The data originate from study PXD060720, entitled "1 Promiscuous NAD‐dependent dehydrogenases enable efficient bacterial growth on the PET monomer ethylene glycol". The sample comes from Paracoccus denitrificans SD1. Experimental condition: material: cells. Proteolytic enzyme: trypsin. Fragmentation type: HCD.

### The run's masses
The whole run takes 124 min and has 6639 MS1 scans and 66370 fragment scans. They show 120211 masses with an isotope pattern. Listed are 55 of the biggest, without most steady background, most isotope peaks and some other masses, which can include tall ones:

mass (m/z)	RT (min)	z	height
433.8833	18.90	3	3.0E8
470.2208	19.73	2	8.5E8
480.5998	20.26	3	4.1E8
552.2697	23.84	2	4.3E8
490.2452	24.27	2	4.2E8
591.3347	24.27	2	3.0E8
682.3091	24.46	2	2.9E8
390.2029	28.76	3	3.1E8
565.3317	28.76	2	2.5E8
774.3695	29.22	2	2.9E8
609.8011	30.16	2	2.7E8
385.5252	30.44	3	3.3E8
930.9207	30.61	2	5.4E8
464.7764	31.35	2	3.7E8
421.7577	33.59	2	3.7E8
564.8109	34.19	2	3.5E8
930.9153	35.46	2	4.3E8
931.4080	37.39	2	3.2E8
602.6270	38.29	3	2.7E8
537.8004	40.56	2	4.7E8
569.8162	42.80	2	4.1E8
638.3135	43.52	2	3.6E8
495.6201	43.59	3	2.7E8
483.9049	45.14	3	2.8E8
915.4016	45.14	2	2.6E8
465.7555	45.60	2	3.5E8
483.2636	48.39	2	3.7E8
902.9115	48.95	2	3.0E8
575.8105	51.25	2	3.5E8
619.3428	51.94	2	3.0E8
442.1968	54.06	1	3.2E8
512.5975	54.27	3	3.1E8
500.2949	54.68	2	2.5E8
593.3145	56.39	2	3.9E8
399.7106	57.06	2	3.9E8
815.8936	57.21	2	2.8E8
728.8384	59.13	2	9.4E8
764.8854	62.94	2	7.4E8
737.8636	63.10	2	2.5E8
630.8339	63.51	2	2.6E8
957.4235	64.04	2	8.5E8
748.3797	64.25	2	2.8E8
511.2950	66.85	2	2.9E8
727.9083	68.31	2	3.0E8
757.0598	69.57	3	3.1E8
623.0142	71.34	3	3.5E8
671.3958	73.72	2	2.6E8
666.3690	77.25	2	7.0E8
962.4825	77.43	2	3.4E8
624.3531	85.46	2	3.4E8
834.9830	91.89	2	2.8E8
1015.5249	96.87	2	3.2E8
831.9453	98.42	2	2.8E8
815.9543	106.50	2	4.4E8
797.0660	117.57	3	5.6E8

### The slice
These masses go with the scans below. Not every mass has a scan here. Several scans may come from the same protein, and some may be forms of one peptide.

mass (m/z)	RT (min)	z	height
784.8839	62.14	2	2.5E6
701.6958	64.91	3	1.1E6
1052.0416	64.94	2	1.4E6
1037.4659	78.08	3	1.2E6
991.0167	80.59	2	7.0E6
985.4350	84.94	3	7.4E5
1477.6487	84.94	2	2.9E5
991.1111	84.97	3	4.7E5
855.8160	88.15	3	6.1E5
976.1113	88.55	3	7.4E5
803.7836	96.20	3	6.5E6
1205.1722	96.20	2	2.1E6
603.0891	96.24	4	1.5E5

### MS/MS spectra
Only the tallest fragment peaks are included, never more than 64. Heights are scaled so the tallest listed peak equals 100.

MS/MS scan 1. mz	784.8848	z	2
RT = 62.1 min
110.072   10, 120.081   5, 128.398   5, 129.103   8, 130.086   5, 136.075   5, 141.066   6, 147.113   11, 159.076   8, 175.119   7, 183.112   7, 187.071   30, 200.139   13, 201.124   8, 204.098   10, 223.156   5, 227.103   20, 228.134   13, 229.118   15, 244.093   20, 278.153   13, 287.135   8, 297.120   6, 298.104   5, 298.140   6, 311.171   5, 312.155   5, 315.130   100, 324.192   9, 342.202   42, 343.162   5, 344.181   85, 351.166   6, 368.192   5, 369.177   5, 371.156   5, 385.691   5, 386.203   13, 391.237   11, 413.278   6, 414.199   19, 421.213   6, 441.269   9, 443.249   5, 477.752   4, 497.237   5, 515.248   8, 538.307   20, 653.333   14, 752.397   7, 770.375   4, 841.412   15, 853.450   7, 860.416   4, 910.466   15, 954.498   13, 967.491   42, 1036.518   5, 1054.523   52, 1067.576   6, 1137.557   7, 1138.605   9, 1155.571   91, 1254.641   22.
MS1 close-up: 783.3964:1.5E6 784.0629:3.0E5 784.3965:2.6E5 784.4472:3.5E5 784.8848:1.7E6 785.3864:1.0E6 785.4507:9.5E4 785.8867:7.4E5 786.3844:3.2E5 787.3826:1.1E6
Annotated peaks: y1 +K 147.113, y2 +M 278.153, y3 +L 391.237, y4 +F 538.307, y5 +D 653.333, y6 +V 752.397, y7 +T 853.450, y8 +G 910.466, y9 +G 967.491, y10 +S 1054.523, y11 +T 1155.571, y12 +V 1254.641, b2 +AD 187.071, b3 +Q 315.130, b4 +V 414.199, b5 +T 515.248, y1-H2O 129.103, y1-NH3 130.086, y10-H2O 1036.518, y11-H2O 1137.557, b3-H2O 297.120, b3-NH3 298.104, b5-H2O 497.237, a2 159.076, a3 287.135, a4 386.203, int. VT-H2O 183.112, int. QV-CO 200.139, int. VT 201.124, int. QV 228.134, int. DQ 244.093, int. DQV 343.162, imm(F) 120.081
Putative peptide: ADQVTSGGTVDFLMK - secure

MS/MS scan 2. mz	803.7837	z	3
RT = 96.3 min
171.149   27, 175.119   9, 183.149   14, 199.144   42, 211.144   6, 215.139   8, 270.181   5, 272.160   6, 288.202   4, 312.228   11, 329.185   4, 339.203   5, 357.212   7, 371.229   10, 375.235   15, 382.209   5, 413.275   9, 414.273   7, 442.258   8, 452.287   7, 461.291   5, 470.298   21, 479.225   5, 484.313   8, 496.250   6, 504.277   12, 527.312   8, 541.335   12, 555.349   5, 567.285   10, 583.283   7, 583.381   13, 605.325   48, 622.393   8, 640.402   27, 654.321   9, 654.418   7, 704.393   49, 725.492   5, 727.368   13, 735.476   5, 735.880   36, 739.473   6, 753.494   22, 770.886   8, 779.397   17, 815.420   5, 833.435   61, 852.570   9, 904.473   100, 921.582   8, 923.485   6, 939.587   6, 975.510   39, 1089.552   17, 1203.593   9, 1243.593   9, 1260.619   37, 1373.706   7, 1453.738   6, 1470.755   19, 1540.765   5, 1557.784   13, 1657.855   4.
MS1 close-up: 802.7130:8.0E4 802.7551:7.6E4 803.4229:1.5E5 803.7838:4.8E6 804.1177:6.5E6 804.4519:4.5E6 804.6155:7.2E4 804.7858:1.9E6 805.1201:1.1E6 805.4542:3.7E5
Annotated peaks: y1 +R 175.119, y2 +L 288.202, y3 +S 375.235, y4 +E 504.277, y5 +T 605.325, y6 +V 704.393, y7 +E 833.435, y8 +A 904.473, y9 +A 975.510, y10 +N 1089.552, y11 +N 1203.593, y12 +G 1260.619, y13 +I 1373.706, y14 +P 1470.755, y14++ 735.880, y15 +S 1557.784, y15++ 779.397, b2 +VV 199.144, b3 +I 312.228, b4 +T 413.275, b5 +G 470.298, b6 +L 583.381, b7 +G 640.402, b10 +IVS 939.587, y7-H2O 815.420, y12-NH3 1243.593, y14-NH3 1453.738, y14-NH3++ 727.368, y15-NH3 1540.765, y15-NH3++ 770.886, b5-H2O 452.287, b7-H2O 622.393, b8-H2O 735.476, b10-H2O 921.582, a2 171.149, int. PI-CO 183.149, int. PI 211.144, int. IT 215.139, int. GIV 270.181, int. ITG 272.160, int. GIVS 357.212, int. VITG 371.229, int. PIGN 382.209, int. PIGNN 496.250, int. PIGNNA 567.285
Putative peptide: VVITGLGIVSPIGNNAAEVTESLR - secure

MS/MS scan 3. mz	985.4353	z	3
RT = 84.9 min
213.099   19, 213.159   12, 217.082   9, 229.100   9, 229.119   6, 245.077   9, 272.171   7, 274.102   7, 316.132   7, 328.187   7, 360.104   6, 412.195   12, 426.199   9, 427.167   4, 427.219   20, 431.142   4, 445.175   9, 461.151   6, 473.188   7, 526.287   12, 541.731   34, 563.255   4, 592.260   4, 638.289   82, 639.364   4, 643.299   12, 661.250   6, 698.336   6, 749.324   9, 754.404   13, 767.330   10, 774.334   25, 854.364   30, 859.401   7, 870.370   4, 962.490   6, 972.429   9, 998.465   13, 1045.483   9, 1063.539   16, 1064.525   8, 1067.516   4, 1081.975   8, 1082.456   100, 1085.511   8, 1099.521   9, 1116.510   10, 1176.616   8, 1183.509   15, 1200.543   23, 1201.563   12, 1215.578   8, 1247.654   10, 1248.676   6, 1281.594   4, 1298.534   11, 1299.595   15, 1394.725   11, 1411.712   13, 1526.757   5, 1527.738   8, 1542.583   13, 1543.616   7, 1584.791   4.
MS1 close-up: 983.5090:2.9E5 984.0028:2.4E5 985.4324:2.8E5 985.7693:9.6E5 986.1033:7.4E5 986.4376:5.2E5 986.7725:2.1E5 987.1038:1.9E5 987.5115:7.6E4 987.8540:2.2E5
Annotated peaks: y2 +HG 213.099, y4 +AQ 412.195, y6 +PE 638.289, y7 +E 767.330, y8 +S 854.364, y10 +PM 1082.456, y10++ 541.731, y11 +T 1183.509, y11++ 592.260, y12 +D 1298.534, y14 +DE 1542.583, b2 +VL 213.159, b6 643.299, b7 +M 774.334, b9 +PT 972.429, b10 +L 1085.511, b11 +D 1200.543, b12 +V 1299.595, b14 +LD 1527.738, y7-H2O 749.324, y20-H2O++ 1081.975, b10-H2O 1067.516, b12-H2O 1281.594, int. DT 217.082, int. MP 229.100, int. LD 229.119, int. ED 245.077, int. PMS 316.132, int. LDV 328.187, int. DED 360.104, int. PEAQ 426.199, int. PTLD 427.219, int. EGED 431.142, int. DMPT 445.175, int. DEDT 461.151, int. LDED 473.188, int. PTLDV 526.287, int. PEAQH 563.255
Putative peptide: VLEGEDMPTLDVLDEDTPMSEPEAQHG - secure

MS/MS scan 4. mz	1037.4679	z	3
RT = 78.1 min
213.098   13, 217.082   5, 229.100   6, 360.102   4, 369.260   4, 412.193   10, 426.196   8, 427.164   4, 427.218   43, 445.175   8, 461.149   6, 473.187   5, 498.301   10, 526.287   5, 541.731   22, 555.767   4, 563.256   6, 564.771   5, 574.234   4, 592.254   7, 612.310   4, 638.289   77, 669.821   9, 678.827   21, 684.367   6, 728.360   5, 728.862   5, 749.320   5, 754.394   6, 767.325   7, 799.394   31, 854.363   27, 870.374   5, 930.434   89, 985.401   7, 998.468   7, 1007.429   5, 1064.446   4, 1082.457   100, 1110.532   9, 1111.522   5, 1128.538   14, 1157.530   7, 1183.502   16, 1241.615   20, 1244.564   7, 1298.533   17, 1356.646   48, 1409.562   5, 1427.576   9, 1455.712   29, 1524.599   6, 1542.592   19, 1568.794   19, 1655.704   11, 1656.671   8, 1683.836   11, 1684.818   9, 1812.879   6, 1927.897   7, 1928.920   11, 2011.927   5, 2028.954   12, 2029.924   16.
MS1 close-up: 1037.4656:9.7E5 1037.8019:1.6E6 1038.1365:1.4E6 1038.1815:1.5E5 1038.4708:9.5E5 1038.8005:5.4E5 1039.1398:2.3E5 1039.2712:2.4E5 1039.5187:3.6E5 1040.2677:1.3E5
Against scan 3, this peptide measures about 156.10 Da heavier. Shared peaks include that scan's y7, y8, y10, y10++, y11, y11++, y12 and y14. Moved by the same mass: that scan's b2 to 369.260 (b3 here), b6 to 799.394 (b7 here), b7 to 930.434 (b8 here), b9 to 1128.538 (b10 here), b10 to 1241.615 (b11 here).
Annotated peaks: y2 +HG 213.098, y4 +AQ 412.193, y6 +PE 638.289, y7 +E 767.325, y8 +S 854.363, y9 +M 985.401, y10 +P 1082.457, y10++ 541.731, y11 +T 1183.502, y11++ 592.254, y12 +D 1298.533, y13 +E 1427.576, y14 +D 1542.592, b3 +RVL 369.260, b4 +E 498.301, b6 +GE 684.367, b7 +D 799.394, b8 +M 930.434, b10 +PT 1128.538, b10++ 564.771, b11 +L 1241.615, b12 +D 1356.646, b12++ 678.827, b13 +V 1455.712, b13++ 728.360, b14 +L 1568.794, b15 +D 1683.836, b16 +E 1812.879, b17 +D 1927.897, b18 +T 2028.954, y7-H2O 749.320, y10-H2O 1064.446, y13-H2O 1409.562, y14-H2O 1524.599, b10-H2O 1110.532, b10-H2O++ 555.767, b11-H2O++ 612.310, b12-H2O++ 669.821, b18-NH3 2011.927, int. DT 217.082, int. MP 229.100, int. DED 360.102, int. PEAQ 426.196, int. PTLD 427.218, int. DMPT 445.175, int. DEDT 461.149, int. LDED 473.187, int. PTLDV 526.287, int. PEAQH 563.256, b13++ 13C 728.862
Putative peptide: RVLEGEDMPTLDVLDEDTPMSEPEAQHG - secure

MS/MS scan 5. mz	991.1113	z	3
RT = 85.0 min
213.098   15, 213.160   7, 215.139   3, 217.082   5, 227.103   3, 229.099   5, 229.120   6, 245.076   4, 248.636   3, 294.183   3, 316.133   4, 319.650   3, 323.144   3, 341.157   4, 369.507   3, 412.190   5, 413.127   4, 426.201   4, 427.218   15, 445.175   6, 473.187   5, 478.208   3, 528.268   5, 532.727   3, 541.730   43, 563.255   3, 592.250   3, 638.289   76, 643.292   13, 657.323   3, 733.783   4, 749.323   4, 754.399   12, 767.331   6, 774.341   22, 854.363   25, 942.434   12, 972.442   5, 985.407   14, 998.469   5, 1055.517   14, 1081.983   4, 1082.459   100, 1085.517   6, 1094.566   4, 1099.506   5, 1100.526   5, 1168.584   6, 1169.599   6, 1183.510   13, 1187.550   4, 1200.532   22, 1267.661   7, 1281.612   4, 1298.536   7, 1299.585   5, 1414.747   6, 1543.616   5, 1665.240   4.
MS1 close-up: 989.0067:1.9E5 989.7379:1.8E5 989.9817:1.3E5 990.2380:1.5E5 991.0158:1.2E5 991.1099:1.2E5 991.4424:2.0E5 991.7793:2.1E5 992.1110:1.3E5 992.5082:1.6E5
Annotated peaks: y2 +HG 213.098, y3 +Q 341.157, y4 +A 412.190, y6 +PE 638.289, y6++ 319.650, y7 +E 767.331, y8 +S 854.363, y9 +M 985.407, y10 +P 1082.459, y10++ 541.730, y11 +T 1183.510, y11++ 592.250, y12 +D 1298.536, b2 +VL 213.160, b5 +EGE 528.268, b6 +D 643.292, b7 +M 774.341, y3-H2O 323.144, y7-H2O 749.323, y10-H2O++ 532.727, int. TL 215.139, int. DT 217.082, int. EP 227.103, int. PM 229.099, int. LD 229.120, int. ED 245.076, int. PMS 316.133, int. PEAQ 426.201, int. DTPM 445.175, int. LDED 473.187, int. PEAQH 563.255
Putative peptide: VLEGEDMP[+15.9949]TLDVLDEDTPMSEPEAQHG selected as M+1 - uncertain; else VLEGEDM[+15.9949]PTLDVLDEDTPMSEPEAQHG selected as M+1 - outside chance
Same sequence; the site is what is uncertain.

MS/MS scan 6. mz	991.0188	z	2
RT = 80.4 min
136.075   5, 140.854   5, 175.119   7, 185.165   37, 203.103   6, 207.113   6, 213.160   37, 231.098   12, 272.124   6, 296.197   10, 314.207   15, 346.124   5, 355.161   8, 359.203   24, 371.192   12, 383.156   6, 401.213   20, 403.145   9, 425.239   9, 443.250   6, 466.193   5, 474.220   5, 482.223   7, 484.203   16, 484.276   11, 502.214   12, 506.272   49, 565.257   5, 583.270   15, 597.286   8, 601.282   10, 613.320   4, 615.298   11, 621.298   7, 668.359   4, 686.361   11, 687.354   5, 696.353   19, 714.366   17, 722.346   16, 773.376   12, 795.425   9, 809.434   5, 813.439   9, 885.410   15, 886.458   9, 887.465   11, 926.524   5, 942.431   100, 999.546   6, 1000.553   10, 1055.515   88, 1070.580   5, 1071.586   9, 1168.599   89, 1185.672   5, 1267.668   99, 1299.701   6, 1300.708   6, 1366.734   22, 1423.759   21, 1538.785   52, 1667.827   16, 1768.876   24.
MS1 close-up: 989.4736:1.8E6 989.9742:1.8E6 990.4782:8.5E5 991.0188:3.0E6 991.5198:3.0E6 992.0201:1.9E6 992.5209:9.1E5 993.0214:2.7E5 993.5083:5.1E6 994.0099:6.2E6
Annotated peaks: none
Putative peptide: unknown
Part of the spectrum fits: AYSDNEDLALLSGIDPER [z=2] - y1 175.119, y3 401.213, y7 773.376, y8 886.458, y9 999.546, y10 1070.580

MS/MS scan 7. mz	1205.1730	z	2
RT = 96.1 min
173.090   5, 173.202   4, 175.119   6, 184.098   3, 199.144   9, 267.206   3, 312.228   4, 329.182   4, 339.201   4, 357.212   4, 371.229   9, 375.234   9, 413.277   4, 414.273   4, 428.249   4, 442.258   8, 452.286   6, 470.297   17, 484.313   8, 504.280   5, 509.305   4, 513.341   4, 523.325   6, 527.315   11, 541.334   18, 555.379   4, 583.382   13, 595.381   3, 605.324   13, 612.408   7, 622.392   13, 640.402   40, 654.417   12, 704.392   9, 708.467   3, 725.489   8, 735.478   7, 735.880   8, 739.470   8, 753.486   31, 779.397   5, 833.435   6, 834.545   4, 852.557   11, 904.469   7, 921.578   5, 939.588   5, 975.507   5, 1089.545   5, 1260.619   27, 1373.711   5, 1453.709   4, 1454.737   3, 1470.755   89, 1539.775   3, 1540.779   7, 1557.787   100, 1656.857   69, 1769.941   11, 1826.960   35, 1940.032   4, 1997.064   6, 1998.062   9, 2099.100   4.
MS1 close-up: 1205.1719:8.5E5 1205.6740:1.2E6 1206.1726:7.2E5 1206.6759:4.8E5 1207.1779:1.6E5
The same neutral mass as scan 2, at another charge and at about the same time. Recurring here: that scan's y9, y10, y12, y13, y14, y14++, y15 and y15++.
Annotated peaks: y1 +R 175.119, y3 +SL 375.234, y4 +E 504.280, y5 +T 605.324, y6 +V 704.392, y7 +E 833.435, y8 +A 904.469, y9 +A 975.507, y10 +N 1089.545, y12 +GN 1260.619, y13 +I 1373.711, y14 +P 1470.755, y14++ 735.880, y15 +S 1557.787, y15++ 779.397, y16 +V 1656.857, y17 +I 1769.941, y18 +G 1826.960, y19 +L 1940.032, y20 +G 1997.064, b2 +VV 199.144, b3 +I 312.228, b4 +T 413.277, b5 +G 470.297, b6 +L 583.382, b7 +G 640.402, b8 +I 753.486, b9 +V 852.557, b10 +S 939.588, y15-H2O 1539.775, b5-H2O 452.286, b7-H2O 622.392, b8-H2O 735.478, b9-H2O 834.545, b10-H2O 921.578, a7 612.408, a8 725.489, int. TGLG 329.182, int. GIVS 357.212, int. VITG 371.229, y20 13C 1998.062
Putative peptide: VVITGLGIVSPIGNNAAEVTESLR - secure

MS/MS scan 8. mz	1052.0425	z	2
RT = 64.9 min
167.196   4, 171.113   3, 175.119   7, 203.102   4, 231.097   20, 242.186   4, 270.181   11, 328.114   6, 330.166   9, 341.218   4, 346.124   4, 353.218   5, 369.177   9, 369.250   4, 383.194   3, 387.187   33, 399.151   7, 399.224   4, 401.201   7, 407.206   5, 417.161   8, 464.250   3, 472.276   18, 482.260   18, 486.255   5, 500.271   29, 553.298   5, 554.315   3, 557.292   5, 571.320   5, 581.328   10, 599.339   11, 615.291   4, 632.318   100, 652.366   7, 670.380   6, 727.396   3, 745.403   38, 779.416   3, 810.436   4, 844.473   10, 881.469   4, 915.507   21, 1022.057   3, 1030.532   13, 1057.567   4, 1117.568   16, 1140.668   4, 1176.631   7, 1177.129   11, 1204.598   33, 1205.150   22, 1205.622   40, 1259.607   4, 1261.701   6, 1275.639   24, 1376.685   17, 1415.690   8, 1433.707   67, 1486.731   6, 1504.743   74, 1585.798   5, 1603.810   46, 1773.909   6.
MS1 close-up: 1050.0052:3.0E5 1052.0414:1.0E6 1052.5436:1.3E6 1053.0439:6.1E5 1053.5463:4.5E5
Annotated peaks: y1 +R 175.119, y3 +TM 407.206, y5 +PQ 632.318, y6 +L 745.403, y7 +V 844.473, y8 +A 915.507, y9 +D 1030.532, y10 +S 1117.568, y11 +S 1204.598, y12 +A 1275.639, y13 +T 1376.685, y14 +G 1433.707, y15 +A 1504.743, y16 +V 1603.810, y18 +GI 1773.909, b2 +TE 231.097, b3 +V 330.166, b4 +G 387.187, b5 +I 500.271, b6 +V 599.339, b7 +A 670.380, b8 +G 727.396, b14 1259.607, y5-NH3 615.291, y14-H2O 1415.690, y15-H2O 1486.731, y16-H2O 1585.798, b4-H2O 369.177, b5-H2O 482.260, b6-H2O 581.328, b7-H2O 652.366, b9-H2O 810.436, b10-H2O 881.469, a2 203.102, a5 472.276, int. GI 171.113, int. VGI 270.181, int. GIVA 341.218, int. VGIV 369.250, int. EVGI 399.224
Putative peptide: TEVGIVAGTASSDAVLPQTMR - secure

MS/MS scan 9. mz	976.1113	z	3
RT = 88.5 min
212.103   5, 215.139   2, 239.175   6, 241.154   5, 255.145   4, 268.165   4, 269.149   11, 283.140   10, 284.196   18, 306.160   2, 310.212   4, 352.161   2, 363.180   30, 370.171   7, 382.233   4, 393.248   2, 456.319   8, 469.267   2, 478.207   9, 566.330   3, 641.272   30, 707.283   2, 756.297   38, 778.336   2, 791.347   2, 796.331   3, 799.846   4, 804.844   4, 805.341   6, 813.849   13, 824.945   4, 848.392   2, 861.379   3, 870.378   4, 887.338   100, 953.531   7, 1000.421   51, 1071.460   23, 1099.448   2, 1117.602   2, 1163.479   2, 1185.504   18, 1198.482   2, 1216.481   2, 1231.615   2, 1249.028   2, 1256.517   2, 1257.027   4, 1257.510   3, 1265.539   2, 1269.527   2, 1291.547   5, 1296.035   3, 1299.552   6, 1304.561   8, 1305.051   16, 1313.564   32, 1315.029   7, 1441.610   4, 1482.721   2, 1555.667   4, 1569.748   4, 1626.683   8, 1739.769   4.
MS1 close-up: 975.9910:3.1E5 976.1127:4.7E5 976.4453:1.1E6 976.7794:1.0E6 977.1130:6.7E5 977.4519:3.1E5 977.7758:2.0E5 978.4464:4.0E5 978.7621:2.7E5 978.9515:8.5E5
Annotated peaks: none
Putative peptide: unknown

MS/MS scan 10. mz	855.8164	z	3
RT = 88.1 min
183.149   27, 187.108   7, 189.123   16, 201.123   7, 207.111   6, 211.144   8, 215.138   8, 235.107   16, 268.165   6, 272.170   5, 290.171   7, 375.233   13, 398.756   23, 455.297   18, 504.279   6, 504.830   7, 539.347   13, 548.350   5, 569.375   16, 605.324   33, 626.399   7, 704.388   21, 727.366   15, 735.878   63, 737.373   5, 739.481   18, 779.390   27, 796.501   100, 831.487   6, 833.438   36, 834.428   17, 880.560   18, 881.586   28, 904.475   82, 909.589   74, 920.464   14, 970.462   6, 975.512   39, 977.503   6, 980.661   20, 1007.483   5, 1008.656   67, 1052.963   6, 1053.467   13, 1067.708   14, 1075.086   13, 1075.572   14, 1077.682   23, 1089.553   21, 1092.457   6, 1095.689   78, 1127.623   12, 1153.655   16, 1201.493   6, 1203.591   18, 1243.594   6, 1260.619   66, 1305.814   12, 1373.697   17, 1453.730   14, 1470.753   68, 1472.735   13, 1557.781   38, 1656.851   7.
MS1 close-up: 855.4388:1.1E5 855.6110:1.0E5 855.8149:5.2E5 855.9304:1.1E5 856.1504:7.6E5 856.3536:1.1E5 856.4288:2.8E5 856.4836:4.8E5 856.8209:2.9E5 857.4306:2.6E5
Compared with scan 7, this peptide measures about 156.10 Da heavier. Shared peaks include that scan's y10, y12, y13, y14, y14++, y15, y15++ and y16. Moved by the same mass: that scan's b4 to 569.375 (b5 here), b5 to 626.399 (b6 here), b6 to 739.481 (b7 here), b7 to 796.501 (b8 here), b8 to 909.589 (b9 here).
Annotated peaks: y3 +SLR 375.233, y4 +E 504.279, y5 +T 605.324, y6 +V 704.388, y7 +E 833.438, y8 +A 904.475, y9 +A 975.512, y10 +N 1089.553, y11 +N 1203.591, y12 +G 1260.619, y13 +I 1373.697, y14 +P 1470.753, y14++ 735.878, y15 +S 1557.781, y15++ 779.390, y16 +V 1656.851, b5 569.375, b6 +G 626.399, b7 +L 739.481, b8 +G 796.501, b8++ 398.756, b9 +I 909.589, b9++ 455.297, b10 +V 1008.656, b10++ 504.830, b11 +S 1095.689, b11++ 548.350, b13 +PI 1305.814, b17++ 831.487, y12-NH3 1243.594, y14-NH3 1453.730, y14-NH3++ 727.366, b11-H2O 1077.682, b11-H2O++ 539.347, a9 881.586, a10 980.661, int. PI-CO 183.149, int. VS 187.108, int. VT 201.123, int. PI 211.144, int. IT 215.138, int. PIG 268.165
Putative peptide: RVVITGLGIVSPIGNNAAEVTESLR - secure

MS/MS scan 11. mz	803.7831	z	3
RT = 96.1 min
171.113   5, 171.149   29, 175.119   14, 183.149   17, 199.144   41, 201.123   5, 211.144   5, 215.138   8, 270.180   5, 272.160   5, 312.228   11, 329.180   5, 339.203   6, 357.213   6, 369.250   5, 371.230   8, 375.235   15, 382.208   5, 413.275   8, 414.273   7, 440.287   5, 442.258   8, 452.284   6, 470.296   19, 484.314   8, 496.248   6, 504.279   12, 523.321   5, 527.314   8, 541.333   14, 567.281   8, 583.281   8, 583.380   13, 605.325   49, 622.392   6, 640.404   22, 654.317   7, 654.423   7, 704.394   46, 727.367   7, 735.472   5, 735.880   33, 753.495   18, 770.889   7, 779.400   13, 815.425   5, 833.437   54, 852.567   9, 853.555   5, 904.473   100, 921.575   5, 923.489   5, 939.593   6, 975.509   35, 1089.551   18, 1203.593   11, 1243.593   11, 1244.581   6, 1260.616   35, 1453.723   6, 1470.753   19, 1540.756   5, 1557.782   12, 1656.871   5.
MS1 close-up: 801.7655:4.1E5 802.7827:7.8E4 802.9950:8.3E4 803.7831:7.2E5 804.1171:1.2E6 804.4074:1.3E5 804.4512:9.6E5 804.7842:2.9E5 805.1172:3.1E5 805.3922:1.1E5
Same precursor as scan 2 and at about the same time. Recurring here: that scan's y9, y10, y11, y12, y14, y14++, y15 and y15++.
Annotated peaks: y1 +R 175.119, y3 +SL 375.235, y4 +E 504.279, y5 +T 605.325, y6 +V 704.394, y7 +E 833.437, y8 +A 904.473, y9 +A 975.509, y10 +N 1089.551, y11 +N 1203.593, y12 +G 1260.616, y14 +PI 1470.753, y14++ 735.880, y15 +S 1557.782, y15++ 779.400, b2 +VV 199.144, b3 +I 312.228, b4 +T 413.275, b5 +G 470.296, b6 +L 583.380, b7 +G 640.404, b10 +IVS 939.593, y7-H2O 815.425, y12-NH3 1243.593, y14-NH3 1453.723, y14-NH3++ 727.367, y15-NH3 1540.756, y15-NH3++ 770.889, b5-H2O 452.284, b7-H2O 622.392, b8-H2O 735.472, b10-H2O 921.575, a2 171.149, int. GL 171.113, int. PI-CO 183.149, int. VT 201.123, int. PI 211.144, int. IT 215.138, int. GIV 270.180, int. ITG 272.160, int. TGLG 329.180, int. GIVS 357.213, int. VITG 371.230, int. PIGN 382.208, int. PIGNN 496.248
Putative peptide: VVITGLGIVSPIGNNAAEVTESLR - secure

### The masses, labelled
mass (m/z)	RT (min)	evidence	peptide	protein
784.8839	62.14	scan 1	ADQVTSGGTVDFLMK	Sodium:dicarboxylate symporter (A1BA88)
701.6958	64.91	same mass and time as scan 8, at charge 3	TEVGIVAGTASSDAVLPQTMR	Sodium:dicarboxylate symporter (A1BA88)
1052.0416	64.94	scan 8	TEVGIVAGTASSDAVLPQTMR	Sodium:dicarboxylate symporter (A1BA88)
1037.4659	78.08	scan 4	RVLEGEDMPTLDVLDEDTPMSEPEAQHG	Sodium:dicarboxylate symporter (A1BA88)
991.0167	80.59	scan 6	unassigned	-
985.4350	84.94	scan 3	VLEGEDMPTLDVLDEDTPMSEPEAQHG	Sodium:dicarboxylate symporter (A1BA88)
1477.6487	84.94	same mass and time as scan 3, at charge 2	VLEGEDMPTLDVLDEDTPMSEPEAQHG	Sodium:dicarboxylate symporter (A1BA88)
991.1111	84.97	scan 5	VLEGEDMP[+15.9949]TLDVLDEDTPMSEPEAQHG selected as M+1 (site uncertain)	Sodium:dicarboxylate symporter (A1BA88)
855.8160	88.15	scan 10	RVVITGLGIVSPIGNNAAEVTESLR	3-oxoacyl-[acyl-carrier-protein] synthase 1 (A1B2K3)
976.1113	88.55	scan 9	unassigned	-
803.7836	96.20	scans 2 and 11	VVITGLGIVSPIGNNAAEVTESLR	3-oxoacyl-[acyl-carrier-protein] synthase 1 (A1B2K3)
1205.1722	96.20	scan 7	VVITGLGIVSPIGNNAAEVTESLR	3-oxoacyl-[acyl-carrier-protein] synthase 1 (A1B2K3)
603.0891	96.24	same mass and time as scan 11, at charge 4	VVITGLGIVSPIGNNAAEVTESLR	3-oxoacyl-[acyl-carrier-protein] synthase 1 (A1B2K3)

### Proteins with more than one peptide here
- Scans 1, 3, 4, 5 and 8: 4 peptides of Sodium:dicarboxylate symporter (Pden_4368, A1BA88). These scans cover residues 123-137, 260-280 and 414-441 of its 441 residues.
- Scans 2, 7, 10 and 11: 2 peptides of 3-oxoacyl-[acyl-carrier-protein] synthase 1 (Pden_1650, A1B2K3). These scans cover residues 3-27 of its 409 residues.